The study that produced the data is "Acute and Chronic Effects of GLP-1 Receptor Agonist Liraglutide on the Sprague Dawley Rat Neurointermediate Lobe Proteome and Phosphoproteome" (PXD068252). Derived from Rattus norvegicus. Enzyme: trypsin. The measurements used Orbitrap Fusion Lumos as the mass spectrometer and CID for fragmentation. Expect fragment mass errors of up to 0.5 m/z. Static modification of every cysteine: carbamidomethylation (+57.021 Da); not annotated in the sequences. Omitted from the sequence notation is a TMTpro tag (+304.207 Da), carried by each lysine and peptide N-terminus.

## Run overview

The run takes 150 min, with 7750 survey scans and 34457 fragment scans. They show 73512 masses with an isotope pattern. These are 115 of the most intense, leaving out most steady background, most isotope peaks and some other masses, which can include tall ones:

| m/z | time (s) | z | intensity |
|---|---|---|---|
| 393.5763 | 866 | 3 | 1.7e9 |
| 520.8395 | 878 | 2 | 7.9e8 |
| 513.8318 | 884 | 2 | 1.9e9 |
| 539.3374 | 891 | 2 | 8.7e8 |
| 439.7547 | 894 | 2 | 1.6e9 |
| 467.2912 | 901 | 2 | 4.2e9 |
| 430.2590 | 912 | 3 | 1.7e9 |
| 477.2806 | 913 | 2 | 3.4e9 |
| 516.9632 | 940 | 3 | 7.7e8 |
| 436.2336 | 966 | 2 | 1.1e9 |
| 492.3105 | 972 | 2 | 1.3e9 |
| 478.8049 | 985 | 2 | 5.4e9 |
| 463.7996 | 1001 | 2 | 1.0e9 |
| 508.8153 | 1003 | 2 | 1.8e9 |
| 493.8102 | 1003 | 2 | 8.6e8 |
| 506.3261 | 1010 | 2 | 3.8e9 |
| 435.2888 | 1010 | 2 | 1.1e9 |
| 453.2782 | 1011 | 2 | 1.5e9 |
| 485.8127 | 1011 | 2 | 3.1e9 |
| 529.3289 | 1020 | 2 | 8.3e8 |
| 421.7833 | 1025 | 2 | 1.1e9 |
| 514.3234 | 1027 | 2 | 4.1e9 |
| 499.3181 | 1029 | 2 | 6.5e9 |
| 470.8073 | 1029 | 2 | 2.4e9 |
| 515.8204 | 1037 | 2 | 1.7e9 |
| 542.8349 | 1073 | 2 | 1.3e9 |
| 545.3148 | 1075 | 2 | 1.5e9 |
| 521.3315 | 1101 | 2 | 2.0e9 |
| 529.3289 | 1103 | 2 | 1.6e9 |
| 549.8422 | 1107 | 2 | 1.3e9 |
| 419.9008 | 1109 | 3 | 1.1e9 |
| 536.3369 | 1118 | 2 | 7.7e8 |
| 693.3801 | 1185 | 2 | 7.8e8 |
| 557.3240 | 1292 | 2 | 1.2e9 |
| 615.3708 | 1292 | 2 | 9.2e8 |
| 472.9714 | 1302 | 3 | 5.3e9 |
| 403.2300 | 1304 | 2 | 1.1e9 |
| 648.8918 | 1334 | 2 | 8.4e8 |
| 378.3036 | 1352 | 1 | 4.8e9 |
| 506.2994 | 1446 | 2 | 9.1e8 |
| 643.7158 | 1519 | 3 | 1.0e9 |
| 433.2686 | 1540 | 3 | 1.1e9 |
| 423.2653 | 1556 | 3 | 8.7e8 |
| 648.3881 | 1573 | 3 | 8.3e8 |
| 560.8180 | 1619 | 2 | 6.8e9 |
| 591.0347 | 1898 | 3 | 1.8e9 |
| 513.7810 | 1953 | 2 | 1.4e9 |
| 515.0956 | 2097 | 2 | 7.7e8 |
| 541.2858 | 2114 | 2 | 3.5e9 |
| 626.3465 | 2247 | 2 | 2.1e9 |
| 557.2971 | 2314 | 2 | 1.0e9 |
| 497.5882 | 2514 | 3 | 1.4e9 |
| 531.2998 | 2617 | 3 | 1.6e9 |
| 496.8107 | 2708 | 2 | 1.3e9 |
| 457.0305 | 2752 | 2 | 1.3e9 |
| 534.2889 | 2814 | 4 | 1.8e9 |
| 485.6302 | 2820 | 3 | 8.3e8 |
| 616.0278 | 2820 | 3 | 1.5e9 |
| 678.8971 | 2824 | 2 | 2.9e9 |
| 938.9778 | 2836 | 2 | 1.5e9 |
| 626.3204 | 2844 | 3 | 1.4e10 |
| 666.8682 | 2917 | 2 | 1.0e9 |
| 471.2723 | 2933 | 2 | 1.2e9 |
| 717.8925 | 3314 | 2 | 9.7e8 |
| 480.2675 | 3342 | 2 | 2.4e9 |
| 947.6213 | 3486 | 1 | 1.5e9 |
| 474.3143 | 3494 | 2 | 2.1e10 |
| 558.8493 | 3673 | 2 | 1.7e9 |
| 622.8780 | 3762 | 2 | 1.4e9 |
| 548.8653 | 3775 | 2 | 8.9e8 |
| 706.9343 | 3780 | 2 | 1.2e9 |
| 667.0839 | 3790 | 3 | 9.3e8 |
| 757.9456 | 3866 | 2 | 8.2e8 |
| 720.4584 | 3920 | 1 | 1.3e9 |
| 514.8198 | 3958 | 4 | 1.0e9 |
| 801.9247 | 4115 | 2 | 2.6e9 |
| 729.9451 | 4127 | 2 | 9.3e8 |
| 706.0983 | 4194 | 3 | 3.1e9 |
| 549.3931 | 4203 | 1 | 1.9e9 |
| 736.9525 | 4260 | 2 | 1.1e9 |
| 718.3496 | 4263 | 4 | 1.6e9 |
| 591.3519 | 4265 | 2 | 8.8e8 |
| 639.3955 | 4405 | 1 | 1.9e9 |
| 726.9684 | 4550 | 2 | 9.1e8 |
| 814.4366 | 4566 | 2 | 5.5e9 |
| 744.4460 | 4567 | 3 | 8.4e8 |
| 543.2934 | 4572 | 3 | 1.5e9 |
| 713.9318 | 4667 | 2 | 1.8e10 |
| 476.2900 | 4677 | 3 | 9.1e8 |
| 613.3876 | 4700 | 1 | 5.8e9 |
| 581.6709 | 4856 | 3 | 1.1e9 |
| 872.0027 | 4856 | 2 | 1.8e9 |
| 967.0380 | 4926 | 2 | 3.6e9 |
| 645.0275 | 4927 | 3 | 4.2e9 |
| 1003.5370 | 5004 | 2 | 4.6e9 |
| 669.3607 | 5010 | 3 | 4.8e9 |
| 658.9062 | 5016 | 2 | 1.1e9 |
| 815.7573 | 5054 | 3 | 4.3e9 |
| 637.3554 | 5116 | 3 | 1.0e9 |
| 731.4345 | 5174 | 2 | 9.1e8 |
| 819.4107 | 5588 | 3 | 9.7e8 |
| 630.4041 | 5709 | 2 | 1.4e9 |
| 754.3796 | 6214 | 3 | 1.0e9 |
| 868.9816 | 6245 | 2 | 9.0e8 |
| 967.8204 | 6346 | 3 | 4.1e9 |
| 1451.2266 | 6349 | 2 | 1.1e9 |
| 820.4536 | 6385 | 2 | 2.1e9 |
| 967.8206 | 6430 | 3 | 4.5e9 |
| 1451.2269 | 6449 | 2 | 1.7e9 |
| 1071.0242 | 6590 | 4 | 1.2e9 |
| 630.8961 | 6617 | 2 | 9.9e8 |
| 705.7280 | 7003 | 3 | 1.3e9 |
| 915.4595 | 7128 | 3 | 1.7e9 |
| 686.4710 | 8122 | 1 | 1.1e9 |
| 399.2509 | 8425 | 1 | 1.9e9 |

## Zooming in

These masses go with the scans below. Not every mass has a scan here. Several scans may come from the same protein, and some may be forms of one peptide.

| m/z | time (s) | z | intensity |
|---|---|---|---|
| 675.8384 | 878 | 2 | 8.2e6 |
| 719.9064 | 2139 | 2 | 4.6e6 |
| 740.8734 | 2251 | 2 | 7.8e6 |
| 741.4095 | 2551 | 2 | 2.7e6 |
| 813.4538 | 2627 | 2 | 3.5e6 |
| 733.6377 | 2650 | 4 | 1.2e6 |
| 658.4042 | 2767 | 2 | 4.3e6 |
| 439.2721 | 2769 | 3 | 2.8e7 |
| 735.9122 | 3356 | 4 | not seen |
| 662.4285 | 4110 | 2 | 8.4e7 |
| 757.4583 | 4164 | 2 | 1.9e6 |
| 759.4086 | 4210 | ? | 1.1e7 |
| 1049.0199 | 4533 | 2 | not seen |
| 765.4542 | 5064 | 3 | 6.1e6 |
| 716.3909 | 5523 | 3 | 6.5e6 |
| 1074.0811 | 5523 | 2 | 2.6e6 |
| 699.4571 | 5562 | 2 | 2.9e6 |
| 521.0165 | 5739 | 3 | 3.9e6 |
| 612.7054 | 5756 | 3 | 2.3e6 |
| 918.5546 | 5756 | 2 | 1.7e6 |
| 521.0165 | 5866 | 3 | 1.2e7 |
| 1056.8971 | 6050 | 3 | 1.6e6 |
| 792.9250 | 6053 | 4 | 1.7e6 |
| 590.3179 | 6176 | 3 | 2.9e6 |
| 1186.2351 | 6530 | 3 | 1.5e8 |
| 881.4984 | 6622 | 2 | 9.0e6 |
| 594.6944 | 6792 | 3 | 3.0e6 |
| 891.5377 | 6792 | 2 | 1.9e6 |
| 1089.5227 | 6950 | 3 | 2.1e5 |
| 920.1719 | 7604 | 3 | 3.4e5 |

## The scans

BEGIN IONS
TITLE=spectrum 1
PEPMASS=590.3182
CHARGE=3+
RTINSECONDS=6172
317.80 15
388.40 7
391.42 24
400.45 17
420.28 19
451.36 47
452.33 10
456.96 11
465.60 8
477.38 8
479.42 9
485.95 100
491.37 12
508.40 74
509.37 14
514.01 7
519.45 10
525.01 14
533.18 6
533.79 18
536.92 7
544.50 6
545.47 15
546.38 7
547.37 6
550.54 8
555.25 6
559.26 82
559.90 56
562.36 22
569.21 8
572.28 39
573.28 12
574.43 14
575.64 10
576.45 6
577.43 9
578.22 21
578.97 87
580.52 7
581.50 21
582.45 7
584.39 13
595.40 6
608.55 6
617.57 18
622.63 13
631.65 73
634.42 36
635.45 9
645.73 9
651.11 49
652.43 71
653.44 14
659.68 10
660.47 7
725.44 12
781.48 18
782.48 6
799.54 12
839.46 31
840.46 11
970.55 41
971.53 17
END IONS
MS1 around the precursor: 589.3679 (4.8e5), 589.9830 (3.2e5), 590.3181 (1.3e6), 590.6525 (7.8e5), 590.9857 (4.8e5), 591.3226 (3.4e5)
Suggested sequence: CLFNMFGSGK - firm
Protein: OX-2 membrane glycoprotein (Cd200, P04218)
Fragment annotation: b5²⁺ = 485.95 | b7-H2O²⁺ = 578.97 | b6²⁺ = 559.26 | y2 = 508.40 | b8²⁺ = 631.65 | y4 = 652.43 | b9-H2O²⁺ = 651.11 | y1 = 451.36 | b5 = 970.55 | b4 = 839.46 | y5-H2O²⁺ = 391.42 | y5-H2O = 781.48 | b5 isotope = 971.53 | y5²⁺ = 400.45 | y4 isotope = 653.44 | y2 isotope = 509.37 | precursor-H2O³⁺ = 584.39 | y2-NH3 = 491.37 | b3 = 725.44 | y5 = 799.54 | b4 isotope = 840.46 | y6-H2O²⁺ = 456.96 | y1 isotope = 452.33 | y3-H2O = 577.43 | y3 = 595.40

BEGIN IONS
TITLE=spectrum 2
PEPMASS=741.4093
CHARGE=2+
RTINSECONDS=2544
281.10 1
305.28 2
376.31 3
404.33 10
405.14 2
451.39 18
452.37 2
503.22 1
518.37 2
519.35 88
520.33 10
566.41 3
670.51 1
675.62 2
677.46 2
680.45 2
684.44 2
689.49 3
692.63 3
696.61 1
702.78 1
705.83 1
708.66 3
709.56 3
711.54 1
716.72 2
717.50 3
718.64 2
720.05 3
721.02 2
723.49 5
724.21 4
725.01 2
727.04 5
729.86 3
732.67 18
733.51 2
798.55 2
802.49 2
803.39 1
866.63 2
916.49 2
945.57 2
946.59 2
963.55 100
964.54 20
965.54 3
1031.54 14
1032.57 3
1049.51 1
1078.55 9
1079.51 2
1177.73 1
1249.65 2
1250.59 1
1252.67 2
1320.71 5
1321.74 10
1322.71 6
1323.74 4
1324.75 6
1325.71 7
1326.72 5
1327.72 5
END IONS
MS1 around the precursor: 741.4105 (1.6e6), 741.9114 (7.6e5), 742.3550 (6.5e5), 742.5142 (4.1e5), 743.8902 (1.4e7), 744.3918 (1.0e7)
Suggested sequence: VDPEGNDK - firm
Protein: General transcription factor 3C subunit 6 (Gtf3c6, B0K037)
Fragment annotation: y6 = 963.55 | b2 = 519.35 | y6 isotope = 964.54 | y1 = 451.39 | precursor-H2O²⁺ = 732.67 | b7 = 1031.54 | b1 = 404.33 | b2 isotope = 520.33 | y7 = 1078.55 | a4 = 717.50 | a1 = 376.31 | y2 = 566.41 | b7 isotope = 1032.57 | y3 = 680.45 | y6-NH3 = 946.59 | y1 isotope = 452.37 | y6-H2O = 945.57 | y7 isotope = 1079.51 | b5 = 802.49 | b6 = 916.49 | b1 isotope = 405.14

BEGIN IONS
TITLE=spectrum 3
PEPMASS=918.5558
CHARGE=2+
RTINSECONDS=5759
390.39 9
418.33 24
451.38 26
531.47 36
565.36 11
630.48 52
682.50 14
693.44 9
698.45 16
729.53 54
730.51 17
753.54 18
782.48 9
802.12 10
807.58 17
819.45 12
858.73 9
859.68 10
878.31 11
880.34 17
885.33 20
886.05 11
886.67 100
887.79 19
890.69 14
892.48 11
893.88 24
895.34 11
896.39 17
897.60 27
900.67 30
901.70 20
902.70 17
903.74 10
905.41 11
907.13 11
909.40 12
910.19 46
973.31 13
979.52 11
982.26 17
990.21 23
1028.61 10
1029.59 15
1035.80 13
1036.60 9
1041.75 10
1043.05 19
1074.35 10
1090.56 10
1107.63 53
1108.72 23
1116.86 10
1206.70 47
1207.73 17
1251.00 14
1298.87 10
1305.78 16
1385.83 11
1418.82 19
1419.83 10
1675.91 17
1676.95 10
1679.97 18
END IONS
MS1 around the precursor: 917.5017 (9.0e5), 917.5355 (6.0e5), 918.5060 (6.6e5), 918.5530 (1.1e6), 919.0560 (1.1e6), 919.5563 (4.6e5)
Suggested sequence: LLVVWNNQNK - firm
Protein: Exostosin glycosyltransferase 2 (Ext2, A0A0G2KAH7)
Fragment annotation: b4 = 729.53 | y6 = 1107.63 | b3 = 630.48 | y7 = 1206.70 | b2 = 531.47 | b5-H2O = 897.60 | y1 = 451.38 | b1 = 418.33 | y6 isotope = 1108.72 | y9 = 1418.82 | y4 = 807.58 | b4 isotope = 730.51 | y7 isotope = 1207.73 | y8 = 1305.78 | b6 = 1029.59 | y2 = 565.36 | b9 = 1385.83 | y9 isotope = 1419.83 | y6-NH3 = 1090.56 | a1 = 390.39 | y3 = 693.44

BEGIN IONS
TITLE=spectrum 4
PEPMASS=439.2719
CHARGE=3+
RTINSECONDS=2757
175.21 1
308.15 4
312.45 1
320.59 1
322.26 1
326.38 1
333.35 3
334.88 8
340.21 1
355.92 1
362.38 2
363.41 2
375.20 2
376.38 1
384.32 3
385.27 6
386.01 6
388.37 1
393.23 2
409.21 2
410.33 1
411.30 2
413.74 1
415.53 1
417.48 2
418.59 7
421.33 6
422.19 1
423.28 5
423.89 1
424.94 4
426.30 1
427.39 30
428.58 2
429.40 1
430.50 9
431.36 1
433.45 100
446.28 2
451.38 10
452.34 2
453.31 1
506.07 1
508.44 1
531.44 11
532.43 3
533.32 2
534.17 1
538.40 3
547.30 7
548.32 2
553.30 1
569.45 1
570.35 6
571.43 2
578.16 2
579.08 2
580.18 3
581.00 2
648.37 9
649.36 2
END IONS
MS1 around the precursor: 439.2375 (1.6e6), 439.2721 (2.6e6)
Suggested sequence: LLHTTASLR - firm
Protein: OX-2 membrane glycoprotein (Cd200, P04218)
Fragment annotation: precursor-H2O³⁺ = 433.45 | b2 = 531.44 | y6 = 648.37 | y5 = 547.30 | b2 isotope = 532.43 | y6 isotope = 649.36 | y7²⁺ = 393.23 | y4 = 446.28 | y5 isotope = 548.32

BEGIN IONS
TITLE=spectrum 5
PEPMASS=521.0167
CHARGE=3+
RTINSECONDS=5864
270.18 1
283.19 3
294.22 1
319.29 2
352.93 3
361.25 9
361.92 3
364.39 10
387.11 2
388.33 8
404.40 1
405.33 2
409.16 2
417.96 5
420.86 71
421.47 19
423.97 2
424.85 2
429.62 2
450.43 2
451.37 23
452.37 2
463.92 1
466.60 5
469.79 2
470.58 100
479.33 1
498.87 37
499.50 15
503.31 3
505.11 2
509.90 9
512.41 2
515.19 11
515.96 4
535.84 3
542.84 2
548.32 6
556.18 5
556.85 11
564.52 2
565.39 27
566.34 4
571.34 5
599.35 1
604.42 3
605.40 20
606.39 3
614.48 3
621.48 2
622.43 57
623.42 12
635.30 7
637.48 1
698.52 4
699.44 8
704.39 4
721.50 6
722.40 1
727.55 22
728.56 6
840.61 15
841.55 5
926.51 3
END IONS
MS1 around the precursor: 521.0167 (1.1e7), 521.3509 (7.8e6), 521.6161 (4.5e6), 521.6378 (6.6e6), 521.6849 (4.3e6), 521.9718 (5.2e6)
Suggested sequence: LPVLLVGNK - speculative; else LPVILVGNK - speculative
Mass alone cannot separate the I and L versions.
Protein: GTP-binding protein REM 2 (Rem2, Q9WTY2) (or a close relative), if the peptide is right
Fragment annotation (first sequence): b6²⁺ = 470.58 | b5²⁺ = 420.86 | y3 = 622.43 | b7²⁺ = 498.87 | y2 = 565.39 | y1 = 451.37 | b4 = 727.55 | y3-NH3 = 605.40 | b5 = 840.61 | y3 isotope = 623.42 | b4²⁺ = 364.39 | y4²⁺ = 361.25 | y2-NH3 = 548.32 | b4 isotope = 728.56 | y4 = 721.50 | y5²⁺ = 417.96 | b5 isotope = 841.55 | y2 isotope = 566.34 | y3-NH3 isotope = 606.39 | b3 = 614.48 | y2²⁺ = 283.19 | y3-H2O = 604.42 | y1 isotope = 452.37 | y4 isotope = 722.40

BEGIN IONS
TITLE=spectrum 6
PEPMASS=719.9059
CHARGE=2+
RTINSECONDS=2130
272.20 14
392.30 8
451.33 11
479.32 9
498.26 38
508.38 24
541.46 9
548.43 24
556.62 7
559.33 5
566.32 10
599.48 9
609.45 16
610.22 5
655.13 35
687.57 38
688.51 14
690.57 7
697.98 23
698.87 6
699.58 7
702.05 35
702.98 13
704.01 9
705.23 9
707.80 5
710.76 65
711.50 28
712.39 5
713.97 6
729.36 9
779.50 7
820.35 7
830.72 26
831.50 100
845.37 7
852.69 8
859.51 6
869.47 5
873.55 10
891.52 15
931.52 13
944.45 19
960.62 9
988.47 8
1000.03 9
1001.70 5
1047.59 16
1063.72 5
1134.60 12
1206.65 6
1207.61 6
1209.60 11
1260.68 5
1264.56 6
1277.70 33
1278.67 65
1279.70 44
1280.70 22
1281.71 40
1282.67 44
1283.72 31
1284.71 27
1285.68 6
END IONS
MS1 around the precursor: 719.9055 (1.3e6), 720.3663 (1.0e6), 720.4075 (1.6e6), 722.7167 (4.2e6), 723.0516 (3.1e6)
Suggested sequence: SSSYTTGK - firm
Protein: DENN domain containing 4C (Dennd4c, A0ABK0L1E9)
Fragment annotation: precursor-H2O²⁺ = 710.76 | y2 = 508.38 | b3-H2O = 548.43 | y3 = 609.45 | y7 = 1047.59 | b6 = 931.52 | y1 or a2 = 451.33 | y5 = 873.55 | b3 = 566.32 | y6 = 960.62 | b4 = 729.36 | b2 = 479.32 | b1 = 392.30 | b7 = 988.47

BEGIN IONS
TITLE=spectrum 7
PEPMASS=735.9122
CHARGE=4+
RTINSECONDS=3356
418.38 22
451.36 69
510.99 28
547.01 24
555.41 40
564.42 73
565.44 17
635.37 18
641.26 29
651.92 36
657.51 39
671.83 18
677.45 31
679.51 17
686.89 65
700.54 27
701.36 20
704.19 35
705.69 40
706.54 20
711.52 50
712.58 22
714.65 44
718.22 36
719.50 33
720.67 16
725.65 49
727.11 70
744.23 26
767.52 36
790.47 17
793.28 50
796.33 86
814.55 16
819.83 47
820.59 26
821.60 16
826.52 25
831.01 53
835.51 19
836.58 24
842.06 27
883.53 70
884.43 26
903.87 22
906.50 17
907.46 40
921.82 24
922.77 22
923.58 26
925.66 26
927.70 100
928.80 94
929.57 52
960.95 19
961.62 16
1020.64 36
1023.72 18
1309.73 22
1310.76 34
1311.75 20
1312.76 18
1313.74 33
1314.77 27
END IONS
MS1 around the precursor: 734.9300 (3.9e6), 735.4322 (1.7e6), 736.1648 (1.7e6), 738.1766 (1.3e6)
Suggested sequence: LHPDKNPNNPNAHGDFLK - firm
Protein: DnaJ homolog subfamily C member 10 (Dnajc10, Q498R3)
Fragment annotation: y16³⁺ = 796.33 | y2 = 564.42 | y5 = 883.53 | y1 = 451.36 | b13³⁺ = 686.89 | b17³⁺ = 831.01 | y3 = 711.52 | b16³⁺ = 793.28 | y14³⁺ = 725.65 | b9²⁺ = 819.83 | b2 = 555.41 | b6²⁺ = 657.51 | y6 = 1020.64 | b4 = 767.52 | y9²⁺ = 651.92 | b6 = 1313.74 | b12³⁺ = 641.26 | y6²⁺ or y11³⁺ = 510.99 | y17³⁺ = 842.06 | b6 isotope = 1314.77 | b11²⁺ = 925.66 | b15³⁺ = 744.23 | y5 isotope = 884.43 | y4 = 826.52 | b1 = 418.38 | y3 isotope = 712.58 | b12²⁺ = 960.95 | y2 isotope = 565.44 | y12²⁺ = 814.55

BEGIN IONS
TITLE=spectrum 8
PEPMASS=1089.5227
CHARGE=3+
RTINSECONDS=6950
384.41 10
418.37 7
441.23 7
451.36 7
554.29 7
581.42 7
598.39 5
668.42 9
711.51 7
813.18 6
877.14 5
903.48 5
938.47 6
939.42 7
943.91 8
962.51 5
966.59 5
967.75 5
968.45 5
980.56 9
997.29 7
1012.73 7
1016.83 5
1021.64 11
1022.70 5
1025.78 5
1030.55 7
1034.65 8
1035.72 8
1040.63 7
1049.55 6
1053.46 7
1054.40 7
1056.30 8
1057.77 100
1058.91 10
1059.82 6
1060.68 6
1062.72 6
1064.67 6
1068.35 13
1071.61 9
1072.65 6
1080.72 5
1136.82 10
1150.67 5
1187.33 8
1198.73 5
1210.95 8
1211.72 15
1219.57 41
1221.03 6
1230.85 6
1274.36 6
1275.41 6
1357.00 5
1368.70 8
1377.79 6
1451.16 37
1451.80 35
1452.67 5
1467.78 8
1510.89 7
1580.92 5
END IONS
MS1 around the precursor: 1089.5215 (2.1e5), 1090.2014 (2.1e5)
Suggested sequence: no peptide assigned

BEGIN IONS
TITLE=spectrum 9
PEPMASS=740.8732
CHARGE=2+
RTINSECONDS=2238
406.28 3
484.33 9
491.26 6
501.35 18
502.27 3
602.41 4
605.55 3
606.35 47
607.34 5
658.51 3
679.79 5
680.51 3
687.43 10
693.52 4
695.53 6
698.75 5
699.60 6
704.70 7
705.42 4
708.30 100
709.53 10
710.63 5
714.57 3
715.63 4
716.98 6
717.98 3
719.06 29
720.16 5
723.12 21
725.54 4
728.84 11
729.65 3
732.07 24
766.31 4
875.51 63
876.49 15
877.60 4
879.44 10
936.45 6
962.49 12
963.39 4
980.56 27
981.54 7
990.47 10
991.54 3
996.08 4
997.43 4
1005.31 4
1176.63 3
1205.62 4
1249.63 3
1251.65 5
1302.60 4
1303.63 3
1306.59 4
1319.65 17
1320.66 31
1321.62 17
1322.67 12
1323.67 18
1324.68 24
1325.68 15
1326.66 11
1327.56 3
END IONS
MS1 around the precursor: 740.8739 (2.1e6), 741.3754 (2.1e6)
Suggested sequence: GEDCLTPQTR - firm
Protein: DnaJ homolog subfamily C member 10 (Dnajc10, Q498R3)
Fragment annotation: y7 = 875.51 | b3 = 606.35 | b6 = 980.56 | precursor-H2O²⁺ = 732.07 | y4 = 501.35 | y7 isotope = 876.49 | b6-H2O = 962.49 | b5 = 879.44 | y8 = 990.47 | y4-NH3 = 484.33 | b6 isotope = 981.54 | b2 = 491.26 | b3 isotope = 607.34 | y5 = 602.41 | b9 = 1306.59 | b4 = 766.31 | b8 = 1205.62 | b6-H2O isotope = 963.39 | y8 isotope = 991.54 | y4 isotope = 502.27

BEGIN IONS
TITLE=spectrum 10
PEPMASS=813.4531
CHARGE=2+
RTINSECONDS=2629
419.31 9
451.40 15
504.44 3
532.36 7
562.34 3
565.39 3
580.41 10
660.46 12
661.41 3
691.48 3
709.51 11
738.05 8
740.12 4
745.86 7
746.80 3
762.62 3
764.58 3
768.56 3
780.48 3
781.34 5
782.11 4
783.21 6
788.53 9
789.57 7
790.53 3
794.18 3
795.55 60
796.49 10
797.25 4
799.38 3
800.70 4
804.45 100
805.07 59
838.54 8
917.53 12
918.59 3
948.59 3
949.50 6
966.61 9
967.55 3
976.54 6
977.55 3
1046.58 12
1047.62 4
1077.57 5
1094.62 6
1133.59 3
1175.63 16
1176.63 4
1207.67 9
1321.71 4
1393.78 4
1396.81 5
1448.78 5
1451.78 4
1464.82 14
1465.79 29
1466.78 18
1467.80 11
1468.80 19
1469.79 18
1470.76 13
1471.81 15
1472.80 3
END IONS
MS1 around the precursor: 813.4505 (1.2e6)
Suggested sequence: NLQQEEEK - firm
Protein: Unc-80 homolog, NALCN channel complex subunit (Unc80, D3ZXX3)
Fragment annotation: precursor-H2O²⁺ = 804.45 | b7 = 1175.63 | y1 = 451.40 | b5 = 917.53 | b3 = 660.46 | b6 = 1046.58 | y3 = 709.51 | y2 = 580.41 | b1 = 419.31 | y5 = 966.61 | b4 = 788.53 | y7 = 1207.67 | y4 = 838.54 | b2 = 532.36 | y5-NH3 = 949.50 | y6 = 1094.62 | y6-NH3 = 1077.57 | b7 isotope = 1176.63 | b6 isotope = 1047.62 | y5-H2O = 948.59 | y2-H2O = 562.34 | y3-H2O = 691.48 | b5 isotope = 918.59 | b3 isotope = 661.41 | y5 isotope = 967.55 | a2 = 504.44

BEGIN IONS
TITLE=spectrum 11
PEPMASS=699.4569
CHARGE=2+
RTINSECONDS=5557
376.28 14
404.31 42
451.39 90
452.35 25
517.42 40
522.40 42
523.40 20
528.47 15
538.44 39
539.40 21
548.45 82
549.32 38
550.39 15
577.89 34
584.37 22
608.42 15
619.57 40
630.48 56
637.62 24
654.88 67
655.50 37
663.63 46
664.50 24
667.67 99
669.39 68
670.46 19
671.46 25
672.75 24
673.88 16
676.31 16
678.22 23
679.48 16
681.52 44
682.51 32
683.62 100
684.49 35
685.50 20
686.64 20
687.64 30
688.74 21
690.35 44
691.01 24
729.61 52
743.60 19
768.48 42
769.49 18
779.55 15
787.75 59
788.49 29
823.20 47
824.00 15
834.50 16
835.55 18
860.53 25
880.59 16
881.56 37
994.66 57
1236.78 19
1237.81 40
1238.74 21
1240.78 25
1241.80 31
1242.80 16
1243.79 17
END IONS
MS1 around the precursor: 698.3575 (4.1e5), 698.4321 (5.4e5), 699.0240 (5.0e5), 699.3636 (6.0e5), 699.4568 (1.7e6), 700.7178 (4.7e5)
Suggested sequence: VLLVMSK - firm
Protein: Zinc finger CCCH-type containing 7B (Zc3h7b, A0ABK0L6W0)
Fragment annotation: y1 = 451.39 | y3 = 669.39 | y6 = 994.66 | b3 = 630.48 | b4 = 729.61 | precursor-H2O²⁺ = 690.35 | b1 = 404.31 | y4 = 768.48 | b2 = 517.42 | y2 = 538.44 | y5 = 881.56 | b5 = 860.53 | y1 isotope = 452.35 | y3 isotope = 670.46 | y4 isotope = 769.49 | a1 = 376.28

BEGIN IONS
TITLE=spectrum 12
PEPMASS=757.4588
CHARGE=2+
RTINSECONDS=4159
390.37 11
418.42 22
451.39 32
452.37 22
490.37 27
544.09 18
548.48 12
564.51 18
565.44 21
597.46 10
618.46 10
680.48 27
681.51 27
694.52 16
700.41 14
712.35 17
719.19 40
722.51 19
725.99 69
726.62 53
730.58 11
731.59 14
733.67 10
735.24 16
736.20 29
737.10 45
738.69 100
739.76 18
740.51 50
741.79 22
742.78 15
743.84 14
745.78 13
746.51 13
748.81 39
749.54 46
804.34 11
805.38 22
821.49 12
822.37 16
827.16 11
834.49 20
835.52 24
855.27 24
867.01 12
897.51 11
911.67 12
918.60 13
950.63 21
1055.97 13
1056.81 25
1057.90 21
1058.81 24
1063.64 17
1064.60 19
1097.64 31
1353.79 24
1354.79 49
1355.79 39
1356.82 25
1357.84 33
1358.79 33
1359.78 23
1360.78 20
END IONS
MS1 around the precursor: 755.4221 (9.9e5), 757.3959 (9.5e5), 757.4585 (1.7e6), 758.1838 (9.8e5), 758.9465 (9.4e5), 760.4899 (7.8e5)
Suggested sequence: ISLTDTQK - good
Protein: Golgi transport 1B (Golt1b, B0BNB0)
Fragment annotation: precursor-H2O²⁺ = 748.81 | y1 = 451.39 | y3 = 680.48 | b1 = 418.42 | b5 = 834.49 | b7 = 1063.64 | a1 = 390.37 | b3 = 618.46

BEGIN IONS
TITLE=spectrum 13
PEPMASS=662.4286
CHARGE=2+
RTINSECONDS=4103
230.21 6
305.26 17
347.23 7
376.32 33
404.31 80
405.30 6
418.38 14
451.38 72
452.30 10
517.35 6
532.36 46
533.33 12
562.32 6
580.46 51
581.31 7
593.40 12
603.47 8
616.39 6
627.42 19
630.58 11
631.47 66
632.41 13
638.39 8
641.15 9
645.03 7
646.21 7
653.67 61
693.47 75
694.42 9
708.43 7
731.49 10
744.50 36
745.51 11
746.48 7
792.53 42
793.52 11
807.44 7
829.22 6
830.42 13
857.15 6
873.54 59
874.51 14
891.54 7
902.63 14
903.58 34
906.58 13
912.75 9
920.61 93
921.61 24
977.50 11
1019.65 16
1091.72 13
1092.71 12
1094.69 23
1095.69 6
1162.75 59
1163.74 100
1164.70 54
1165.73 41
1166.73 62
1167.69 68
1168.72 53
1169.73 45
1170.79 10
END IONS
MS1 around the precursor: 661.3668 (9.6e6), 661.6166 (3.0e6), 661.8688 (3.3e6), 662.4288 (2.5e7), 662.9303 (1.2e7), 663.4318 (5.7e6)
Suggested sequence: VIGGLEK - tentative
Fragment annotation: y6 = 920.61 | b1 = 404.31 | y3 = 693.47 | y1 = 451.38 | b4 = 631.47 | precursor-H2O²⁺ = 653.67 | b6 = 873.54 | y2 = 580.46 | b5 = 744.50 | a1 = 376.32 | y6 isotope = 921.61 | y6-H2O = 902.63 | b6 isotope = 874.51 | b4 isotope = 632.41 | b5 isotope = 745.51 | y1 isotope = 452.30 | y3 isotope = 694.42 | a4 = 603.47 | y2 isotope = 581.31 | y5 = 807.44 | b1 isotope = 405.30 | y2-H2O = 562.32 | b2 = 517.35

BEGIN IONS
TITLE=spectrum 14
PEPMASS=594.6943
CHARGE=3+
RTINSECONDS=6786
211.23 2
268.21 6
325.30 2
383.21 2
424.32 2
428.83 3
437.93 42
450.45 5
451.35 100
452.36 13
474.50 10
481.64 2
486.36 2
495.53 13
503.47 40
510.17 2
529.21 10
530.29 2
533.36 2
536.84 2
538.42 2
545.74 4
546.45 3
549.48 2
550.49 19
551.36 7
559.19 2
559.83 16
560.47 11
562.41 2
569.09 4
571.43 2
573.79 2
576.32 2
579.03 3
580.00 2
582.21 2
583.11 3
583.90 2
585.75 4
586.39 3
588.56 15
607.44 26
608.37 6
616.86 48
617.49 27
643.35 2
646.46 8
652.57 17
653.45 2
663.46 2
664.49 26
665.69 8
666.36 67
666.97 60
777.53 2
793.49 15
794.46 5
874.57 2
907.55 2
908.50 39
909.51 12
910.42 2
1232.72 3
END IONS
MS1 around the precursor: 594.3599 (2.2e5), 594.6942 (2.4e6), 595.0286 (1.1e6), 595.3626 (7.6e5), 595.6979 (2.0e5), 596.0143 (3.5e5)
Suggested sequence: DLLFDPLGGVK - firm
Protein: Zinc finger CCCH-type containing 7B (Zc3h7b, A0ABK0L6W0)
Fragment annotation: y1 = 451.35 | b10²⁺ = 666.36 | b9²⁺ = 616.86 | y6²⁺ = 437.93 | b6²⁺ = 503.47 | b5 = 908.50 | y3 = 607.44 | y4 = 664.49 | y2 = 550.49 | b7²⁺ or y8-H2O²⁺ = 559.83 | b4 = 793.49 | b8²⁺ = 588.56 | y7²⁺ = 495.53 | y1 isotope = 452.36 | b5 isotope = 909.51 | b3 = 646.46 | y2 isotope = 551.36 | y3 isotope = 608.37 | b4 isotope = 794.46 | y8²⁺ = 569.09 | b9 = 1232.72 | y6-H2O²⁺ = 428.83 | b2 = 533.36 | y6 = 874.57 | y5 = 777.53

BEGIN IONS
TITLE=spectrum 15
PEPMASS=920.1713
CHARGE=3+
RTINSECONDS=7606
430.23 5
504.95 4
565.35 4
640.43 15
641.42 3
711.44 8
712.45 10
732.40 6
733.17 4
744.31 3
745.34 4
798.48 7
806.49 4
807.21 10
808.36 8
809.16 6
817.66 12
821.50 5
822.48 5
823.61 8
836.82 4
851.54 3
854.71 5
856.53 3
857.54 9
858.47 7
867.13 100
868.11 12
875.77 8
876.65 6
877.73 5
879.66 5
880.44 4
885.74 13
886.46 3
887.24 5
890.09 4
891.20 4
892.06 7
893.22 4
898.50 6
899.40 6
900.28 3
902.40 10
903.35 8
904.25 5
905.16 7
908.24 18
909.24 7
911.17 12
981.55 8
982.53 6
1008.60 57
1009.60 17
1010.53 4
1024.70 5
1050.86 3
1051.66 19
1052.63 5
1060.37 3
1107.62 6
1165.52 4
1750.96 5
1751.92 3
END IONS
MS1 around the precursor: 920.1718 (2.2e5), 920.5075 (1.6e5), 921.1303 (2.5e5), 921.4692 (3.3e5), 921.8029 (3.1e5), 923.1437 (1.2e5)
Suggested sequence: FLFPELPEEGSTVPLSAPLPTGR - firm
Protein: Alsin (Als2, P0C5Y8)
Fragment annotation: b13-H2O²⁺ = 867.13 | y10 = 1008.60 | b6 = 1051.66 | y10 isotope = 1009.60 | y6 = 640.43 | y18²⁺ = 911.17 | b12-H2O²⁺ = 817.66 | b3 = 712.45 | y18-H2O²⁺ or y18-NH3²⁺ = 902.40 | y7 = 711.44 | y8 = 798.48 | y11 = 1107.62 | b13 = 1750.96 | b6 isotope = 1052.63 | y17²⁺ = 854.71 | y4 = 430.23 | y10²⁺ = 504.95 | b2 = 565.35 | y6 isotope = 641.42 | b13 isotope = 1751.92

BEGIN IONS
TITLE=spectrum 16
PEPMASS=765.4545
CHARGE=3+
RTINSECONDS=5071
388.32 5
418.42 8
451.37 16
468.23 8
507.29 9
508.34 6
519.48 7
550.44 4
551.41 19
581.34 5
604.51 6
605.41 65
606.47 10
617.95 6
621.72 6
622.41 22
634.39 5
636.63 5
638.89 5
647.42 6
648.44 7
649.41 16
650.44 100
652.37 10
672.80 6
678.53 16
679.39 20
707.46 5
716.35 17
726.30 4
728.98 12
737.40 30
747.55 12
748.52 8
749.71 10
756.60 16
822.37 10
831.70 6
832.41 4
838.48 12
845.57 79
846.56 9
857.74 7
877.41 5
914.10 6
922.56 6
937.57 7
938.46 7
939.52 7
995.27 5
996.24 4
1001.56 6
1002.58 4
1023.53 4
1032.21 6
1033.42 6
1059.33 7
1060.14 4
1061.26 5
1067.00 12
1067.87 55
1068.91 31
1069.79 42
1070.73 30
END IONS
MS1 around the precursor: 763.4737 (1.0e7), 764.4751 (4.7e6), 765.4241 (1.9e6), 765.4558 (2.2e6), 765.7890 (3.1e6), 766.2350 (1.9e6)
Suggested sequence: YIAWYQQKPGK - fair; else YLAWYQQKPGK - speculative
Mass alone cannot separate the I and L versions.
Protein: Ig-like domain-containing protein (B2RZB2)
Fragment annotation (first sequence): b8²⁺ = 845.57 | y3 = 605.41 | y1 = 451.37 | y7²⁺ = 728.98 | b4 = 838.48 | y3 isotope = 606.47 | b3 = 652.37 | y8²⁺ = 822.37 | b1 = 468.23 | y9²⁺ = 857.74 | b5 = 1001.56 | b10²⁺ = 922.56 | y6²⁺ = 647.42 | b2 = 581.34 | b3-H2O = 634.39 | b5 isotope = 1002.58

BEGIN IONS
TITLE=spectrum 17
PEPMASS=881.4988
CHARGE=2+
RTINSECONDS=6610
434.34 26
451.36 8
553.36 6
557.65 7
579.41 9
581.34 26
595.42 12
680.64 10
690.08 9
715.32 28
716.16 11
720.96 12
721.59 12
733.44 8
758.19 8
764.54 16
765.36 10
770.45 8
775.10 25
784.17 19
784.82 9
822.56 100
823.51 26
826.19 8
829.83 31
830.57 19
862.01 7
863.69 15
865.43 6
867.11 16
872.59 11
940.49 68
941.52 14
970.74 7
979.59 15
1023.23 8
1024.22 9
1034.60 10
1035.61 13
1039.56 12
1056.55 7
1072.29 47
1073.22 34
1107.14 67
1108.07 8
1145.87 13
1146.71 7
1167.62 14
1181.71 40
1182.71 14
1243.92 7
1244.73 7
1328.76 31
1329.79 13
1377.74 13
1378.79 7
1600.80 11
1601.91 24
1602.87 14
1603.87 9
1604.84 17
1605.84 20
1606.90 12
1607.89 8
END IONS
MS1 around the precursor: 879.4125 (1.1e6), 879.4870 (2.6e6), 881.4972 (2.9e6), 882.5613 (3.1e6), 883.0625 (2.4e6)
Suggested sequence: EFPFDVQPIPLR - firm
Protein: Axin interactor, dorsalization-associated protein (Aida, B1WBV1)
Fragment annotation: y7 = 822.56 | b5 = 940.49 | y10 = 1181.71 | y11 = 1328.76 | b1 = 434.34 | y7 isotope = 823.51 | b2 = 581.34 | b7 = 1167.62 | y10 isotope = 1182.71 | b5 isotope = 941.52 | b9 = 1377.74 | y11 isotope = 1329.79 | y5 = 595.42 | b6 = 1039.56 | precursor-H2O²⁺ = 872.59 | b9 isotope = 1378.79 | a2 = 553.36

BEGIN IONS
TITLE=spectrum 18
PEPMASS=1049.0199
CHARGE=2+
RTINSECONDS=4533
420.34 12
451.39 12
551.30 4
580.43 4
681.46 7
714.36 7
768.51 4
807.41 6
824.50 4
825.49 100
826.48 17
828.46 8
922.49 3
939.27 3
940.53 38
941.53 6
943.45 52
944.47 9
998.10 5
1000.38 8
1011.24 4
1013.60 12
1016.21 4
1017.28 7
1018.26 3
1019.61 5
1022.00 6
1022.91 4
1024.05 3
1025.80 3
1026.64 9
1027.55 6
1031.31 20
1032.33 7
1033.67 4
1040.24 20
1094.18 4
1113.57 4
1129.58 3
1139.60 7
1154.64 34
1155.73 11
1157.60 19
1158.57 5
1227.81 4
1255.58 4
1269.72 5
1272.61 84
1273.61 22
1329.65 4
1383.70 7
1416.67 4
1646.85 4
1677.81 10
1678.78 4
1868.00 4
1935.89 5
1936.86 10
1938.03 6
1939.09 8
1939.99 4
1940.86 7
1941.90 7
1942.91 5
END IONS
Suggested sequence: DMYNDTLN(deam)GSTEK - firm
Protein: KH domain-containing RNA-binding protein QKI (Qki, Q91XU1)
Fragment annotation: y5 = 825.49 | b8 = 1272.61 | b5 = 943.45 | y6 = 940.53 | y8 = 1154.64 | b8 isotope = 1273.61 | precursor-H2O²⁺ = 1040.24 | b7 = 1157.60 | y5 isotope = 826.48 | y1 = 451.39 | b1 = 420.34 | y8 isotope = 1155.73 | y12 = 1677.81 | b5 isotope = 944.47 | b4 = 828.46 | y10 = 1383.70 | y3 = 681.46 | b3 = 714.36 | b7-H2O = 1139.60 | y5-H2O = 807.41 | y6 isotope = 941.53 | b7 isotope = 1158.57 | y9 = 1269.72 | y2 = 580.43 | b2 = 551.30 | b12 = 1646.85 | y12 isotope = 1678.78 | b8-NH3 = 1255.58 | b9 = 1329.65 | b10 = 1416.67 | y4 = 768.51 | y6-H2O = 922.49 | a7 = 1129.58

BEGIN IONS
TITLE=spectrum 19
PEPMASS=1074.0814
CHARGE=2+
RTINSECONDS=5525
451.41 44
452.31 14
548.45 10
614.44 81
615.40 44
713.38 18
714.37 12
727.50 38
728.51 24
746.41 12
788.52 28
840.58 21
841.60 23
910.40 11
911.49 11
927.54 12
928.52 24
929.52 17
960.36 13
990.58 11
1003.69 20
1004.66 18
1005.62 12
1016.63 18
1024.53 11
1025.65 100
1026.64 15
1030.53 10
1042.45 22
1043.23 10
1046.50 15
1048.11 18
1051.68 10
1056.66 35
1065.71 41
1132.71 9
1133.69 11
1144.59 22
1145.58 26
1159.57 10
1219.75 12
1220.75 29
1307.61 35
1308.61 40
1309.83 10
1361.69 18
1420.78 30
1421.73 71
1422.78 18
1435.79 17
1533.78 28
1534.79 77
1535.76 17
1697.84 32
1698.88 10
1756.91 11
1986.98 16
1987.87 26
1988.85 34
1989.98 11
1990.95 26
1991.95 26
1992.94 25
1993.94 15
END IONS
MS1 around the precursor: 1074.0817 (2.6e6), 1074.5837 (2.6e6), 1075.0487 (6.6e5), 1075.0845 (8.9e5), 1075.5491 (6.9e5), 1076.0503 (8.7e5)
Suggested sequence: SSSFSQSEYLIYK - firm
Protein: Poly [ADP-ribose] polymerase (Parp3, A0A8I5ZLL0)
Fragment annotation: y2 = 614.44 | y1 = 451.41 | y3 = 727.50 | b9 = 1307.61 | b10 = 1420.78 | b11 = 1533.78 | b6 = 928.52 | b8 = 1144.59 | y4 = 840.58 | y5 = 1003.69 | b4 = 713.38 | b6 isotope = 929.52 | y1 isotope = 452.31 | y7 = 1219.75 | b6-NH3 = 911.49 | b3-H2O = 548.45 | y6 = 1132.71

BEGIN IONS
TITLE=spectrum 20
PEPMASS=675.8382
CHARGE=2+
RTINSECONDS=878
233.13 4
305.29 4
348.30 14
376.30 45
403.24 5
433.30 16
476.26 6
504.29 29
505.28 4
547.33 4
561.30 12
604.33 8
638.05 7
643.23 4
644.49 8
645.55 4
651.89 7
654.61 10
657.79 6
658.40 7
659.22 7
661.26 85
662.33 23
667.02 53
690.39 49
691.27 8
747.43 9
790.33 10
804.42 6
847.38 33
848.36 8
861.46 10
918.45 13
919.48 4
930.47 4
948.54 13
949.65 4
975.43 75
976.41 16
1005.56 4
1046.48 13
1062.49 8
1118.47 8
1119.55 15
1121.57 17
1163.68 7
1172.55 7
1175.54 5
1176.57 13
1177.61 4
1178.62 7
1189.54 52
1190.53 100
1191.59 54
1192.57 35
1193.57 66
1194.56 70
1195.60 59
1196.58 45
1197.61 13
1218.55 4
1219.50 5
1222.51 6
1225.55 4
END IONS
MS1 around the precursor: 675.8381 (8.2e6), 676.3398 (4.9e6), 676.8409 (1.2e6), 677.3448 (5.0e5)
Suggested sequence: AGAGEGGGSGGGGR - firm
Protein: Phosphoinositide phospholipase C (Plcl2, F1M324)
Fragment annotation: y9 = 661.26 | y13 = 975.43 | precursor-H2O²⁺ = 667.02 | b5 = 690.39 | b1 = 376.30 | y11 = 847.38 | b3 = 504.29 | y9 isotope = 662.33 | y13 isotope = 976.41 | b2 = 433.30 | b12 = 1119.55 | a1 = 348.30 | y12 = 918.45 | b9 = 948.54 | b13 = 1176.57 | b4 = 561.30 | b8 = 861.46 | y10 = 790.33 | b6 = 747.43 | y8 = 604.33 | y11 isotope = 848.36 | b5 isotope = 691.27 | b11 = 1062.49 | a3 = 476.26 | b7 = 804.42 | y5 = 403.24 | y7 = 547.33 | b13 isotope = 1177.61 | b3 isotope = 505.28 | y9-H2O = 643.23 | y12 isotope = 919.48 | b9-H2O = 930.47 | b9 isotope = 949.65 | b10 = 1005.56

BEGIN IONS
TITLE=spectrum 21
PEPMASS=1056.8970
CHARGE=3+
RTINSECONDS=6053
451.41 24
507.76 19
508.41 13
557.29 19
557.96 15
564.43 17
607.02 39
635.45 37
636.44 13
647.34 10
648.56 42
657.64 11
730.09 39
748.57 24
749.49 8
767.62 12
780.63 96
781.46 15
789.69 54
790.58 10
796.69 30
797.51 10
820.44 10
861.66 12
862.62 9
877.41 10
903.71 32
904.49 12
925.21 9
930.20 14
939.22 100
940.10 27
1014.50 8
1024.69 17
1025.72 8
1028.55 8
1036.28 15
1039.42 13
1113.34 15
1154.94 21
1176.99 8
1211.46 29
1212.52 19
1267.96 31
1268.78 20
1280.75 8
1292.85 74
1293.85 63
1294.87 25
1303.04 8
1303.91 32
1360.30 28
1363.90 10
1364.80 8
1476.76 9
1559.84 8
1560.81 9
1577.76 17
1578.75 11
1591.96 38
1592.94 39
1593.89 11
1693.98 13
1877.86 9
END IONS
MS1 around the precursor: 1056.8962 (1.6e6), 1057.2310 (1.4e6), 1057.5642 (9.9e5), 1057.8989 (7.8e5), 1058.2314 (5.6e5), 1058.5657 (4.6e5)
Suggested sequence: ECPEGHVVTYTPMAPGNYLIAIK - firm
Protein: Filamin-C (Flnc, D3ZHA0)
Fragment annotation: b14²⁺ = 939.22 | b11-H2O²⁺ = 780.63 | y9 = 1292.85 | y9 isotope = 1293.85 | b11²⁺ = 789.69 | y12 isotope = 1592.94 | b8²⁺ = 607.02 | y12 = 1591.96 | y3 = 635.45 | b13²⁺ = 903.71 | b20²⁺ = 1267.96 | y12²⁺ = 796.69 | b19²⁺ = 1211.46 | y1 = 451.41 | y4 = 748.57 | b18²⁺ = 1154.94 | b6²⁺ = 507.76 | b7²⁺ = 557.29 | y6 = 1024.69 | y2 = 564.43 | b11 = 1577.76 | b14-H2O²⁺ = 930.20 | y3 isotope = 636.44 | y5 = 861.66 | b11 isotope = 1578.75 | b9²⁺ = 657.64 | b4 = 820.44 | y10 = 1363.90 | b5 = 877.41 | b10 = 1476.76 | b11-H2O isotope = 1560.81 | y10 isotope = 1364.80 | b21²⁺ = 1303.04 | b6 = 1014.50 | y6 isotope = 1025.72 | y4 isotope = 749.49 | y16²⁺ = 1028.55 | b11-H2O = 1559.84

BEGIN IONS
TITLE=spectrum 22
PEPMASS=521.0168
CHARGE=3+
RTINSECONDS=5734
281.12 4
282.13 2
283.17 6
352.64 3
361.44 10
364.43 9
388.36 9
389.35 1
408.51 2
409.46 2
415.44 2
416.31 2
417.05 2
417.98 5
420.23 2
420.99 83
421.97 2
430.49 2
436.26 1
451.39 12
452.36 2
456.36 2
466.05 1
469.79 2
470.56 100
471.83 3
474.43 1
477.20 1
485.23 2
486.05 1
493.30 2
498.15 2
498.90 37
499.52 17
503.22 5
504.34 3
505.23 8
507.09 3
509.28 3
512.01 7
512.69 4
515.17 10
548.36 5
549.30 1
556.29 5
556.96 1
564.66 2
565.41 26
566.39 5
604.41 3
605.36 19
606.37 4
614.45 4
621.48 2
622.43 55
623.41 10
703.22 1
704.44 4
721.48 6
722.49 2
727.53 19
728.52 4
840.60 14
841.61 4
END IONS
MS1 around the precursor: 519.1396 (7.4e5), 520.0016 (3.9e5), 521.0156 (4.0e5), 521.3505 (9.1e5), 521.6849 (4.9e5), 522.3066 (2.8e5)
Suggested sequence: LPVLLVGNK - speculative; else LPVILVGNK - speculative
Mass alone cannot separate the I and L versions.
Protein: GTP-binding protein REM 2 (Rem2, Q9WTY2) (or a close relative), if the peptide is right
Fragment annotation (first sequence): b6²⁺ = 470.56 | b5²⁺ = 420.99 | y3 = 622.43 | b7²⁺ = 498.90 | y2 = 565.41 | y3-NH3 = 605.36 | b4 = 727.53 | b5 = 840.60 | y1 = 451.39 | y3 isotope = 623.41 | precursor-H2O³⁺ = 515.17 | y4²⁺ = 361.44 | b4²⁺ = 364.43 | y4 = 721.48 | y2²⁺ = 283.17 | y2-NH3 = 548.36 | y5²⁺ = 417.98 | y2 isotope = 566.39 | b4 isotope = 728.52 | b5 isotope = 841.61 | y3-NH3 isotope = 606.37 | b3 = 614.45 | y3-H2O = 604.41 | y1 isotope = 452.36 | y4 isotope = 722.49 | y2-NH3 isotope = 549.30

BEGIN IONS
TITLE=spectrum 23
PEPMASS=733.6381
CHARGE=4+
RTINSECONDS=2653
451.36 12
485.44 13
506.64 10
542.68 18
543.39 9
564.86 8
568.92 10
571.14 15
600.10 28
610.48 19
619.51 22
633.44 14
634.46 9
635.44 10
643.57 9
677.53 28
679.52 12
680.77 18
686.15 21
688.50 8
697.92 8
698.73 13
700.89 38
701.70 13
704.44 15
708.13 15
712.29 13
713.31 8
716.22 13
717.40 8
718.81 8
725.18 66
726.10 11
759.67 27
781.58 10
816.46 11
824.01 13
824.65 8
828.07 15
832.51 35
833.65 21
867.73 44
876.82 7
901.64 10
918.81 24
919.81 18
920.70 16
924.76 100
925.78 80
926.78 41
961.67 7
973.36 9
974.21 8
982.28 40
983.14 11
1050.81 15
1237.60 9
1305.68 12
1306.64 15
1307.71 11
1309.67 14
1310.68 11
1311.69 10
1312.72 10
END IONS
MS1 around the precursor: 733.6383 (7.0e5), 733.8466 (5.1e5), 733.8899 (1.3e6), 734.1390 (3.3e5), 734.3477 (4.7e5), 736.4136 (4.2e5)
Suggested sequence: EAQAQHN(deam)NSEFTEEQKK - tentative; else EAQAQHNN(deam)SEFTEEQKK - speculative
The peaks do not settle the modification site.
Protein: Axin interactor, dorsalization-associated protein (Aida, B1WBV1)
Fragment annotation (first sequence): y10²⁺ = 924.76 | y9²⁺ = 867.73 | y11²⁺ = 982.28 | y12³⁺ = 700.89 | b5 = 832.51 | b8²⁺ = 600.10 | y7²⁺ = 759.67 | b5 isotope = 833.65 | y12²⁺ = 1050.81 | b10²⁺ = 708.13 | b4 = 704.44 | b3 = 633.44 | b6²⁺ = 485.44 | y8²⁺ = 824.01 | y1 = 451.36 | b11²⁺ = 781.58 | b9²⁺ = 643.57

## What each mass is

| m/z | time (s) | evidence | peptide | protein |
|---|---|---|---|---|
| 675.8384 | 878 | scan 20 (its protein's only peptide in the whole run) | AGAGEGGGSGGGGR | Plcl2 (rests on one peptide) |
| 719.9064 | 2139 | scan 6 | SSSYTTGK | Dennd4c |
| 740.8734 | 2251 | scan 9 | GEDCLTPQTR | Dnajc10 |
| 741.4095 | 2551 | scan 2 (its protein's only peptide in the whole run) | VDPEGNDK | Gtf3c6 (rests on one peptide) |
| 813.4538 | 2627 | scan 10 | NLQQEEEK | Unc80 |
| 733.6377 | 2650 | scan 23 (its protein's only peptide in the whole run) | EAQAQHN(deam)NSEFTEEQKK (site uncertain) | Aida (rests on one peptide) |
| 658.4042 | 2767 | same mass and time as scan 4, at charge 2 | LLHTTASLR | Cd200 |
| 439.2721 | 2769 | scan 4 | LLHTTASLR | Cd200 |
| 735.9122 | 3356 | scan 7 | LHPDKNPNNPNAHGDFLK | Dnajc10 |
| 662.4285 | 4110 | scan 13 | VIGGLEK (uncertain) | - |
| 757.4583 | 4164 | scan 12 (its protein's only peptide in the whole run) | ISLTDTQK | Golt1b (rests on one peptide) |
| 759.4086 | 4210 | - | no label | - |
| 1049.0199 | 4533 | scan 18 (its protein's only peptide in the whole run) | DMYNDTLN(deam)GSTEK | Qki (rests on one peptide) |
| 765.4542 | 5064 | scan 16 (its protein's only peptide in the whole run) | YIAWYQQKPGK (I or L uncertain) | Ig-like domain-containing protein (B2RZB2) (rests on one peptide) |
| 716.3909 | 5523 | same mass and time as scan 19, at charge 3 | SSSFSQSEYLIYK | Parp3 |
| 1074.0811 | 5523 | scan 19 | SSSFSQSEYLIYK | Parp3 |
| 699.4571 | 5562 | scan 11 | VLLVMSK | Zc3h7b |
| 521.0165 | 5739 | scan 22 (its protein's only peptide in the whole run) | LPVLLVGNK (only a guess) | Rem2 (or a close relative), if the peptide is right (rests on one peptide) |
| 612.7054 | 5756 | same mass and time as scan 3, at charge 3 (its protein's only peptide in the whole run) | LLVVWNNQNK | Ext2 (rests on one peptide) |
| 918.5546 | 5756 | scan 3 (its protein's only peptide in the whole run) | LLVVWNNQNK | Ext2 (rests on one peptide) |
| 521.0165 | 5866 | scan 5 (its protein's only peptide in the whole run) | LPVLLVGNK (only a guess) | Rem2 (or a close relative), if the peptide is right (rests on one peptide) |
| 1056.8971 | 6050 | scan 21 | ECPEGHVVTYTPMAPGNYLIAIK | Flnc |
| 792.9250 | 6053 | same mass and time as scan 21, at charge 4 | ECPEGHVVTYTPMAPGNYLIAIK | Flnc |
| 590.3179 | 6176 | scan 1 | CLFNMFGSGK | Cd200 |
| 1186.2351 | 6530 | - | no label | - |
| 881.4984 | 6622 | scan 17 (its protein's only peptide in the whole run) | EFPFDVQPIPLR | Aida (rests on one peptide) |
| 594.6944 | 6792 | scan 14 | DLLFDPLGGVK | Zc3h7b |
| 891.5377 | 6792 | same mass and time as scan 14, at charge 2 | DLLFDPLGGVK | Zc3h7b |
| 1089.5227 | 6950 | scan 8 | no label | - |
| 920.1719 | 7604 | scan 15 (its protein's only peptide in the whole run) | FLFPELPEEGSTVPLSAPLPTGR | Als2 (rests on one peptide) |

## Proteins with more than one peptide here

- Scans 1 and 4: 2 peptides of OX-2 membrane glycoprotein (Cd200, P04218). These scans cover residues 42-50 and 121-130 of its 278 residues.
- Scans 7 and 9: 2 peptides of DnaJ homolog subfamily C member 10 (Dnajc10, Q498R3). These scans cover residues 62-79 and 267-276 of its 793 residues.
- Scans 11 and 14: 2 peptides of Zinc finger CCCH-type containing 7B (Zc3h7b, A0ABK0L6W0). These scans cover residues 534-544 and 741-747 of its 992 residues.
- Scans 17 and 23: 2 peptides of Axin interactor, dorsalization-associated protein (Aida, B1WBV1). These scans cover residues 45-61 and 107-118 of its 305 residues.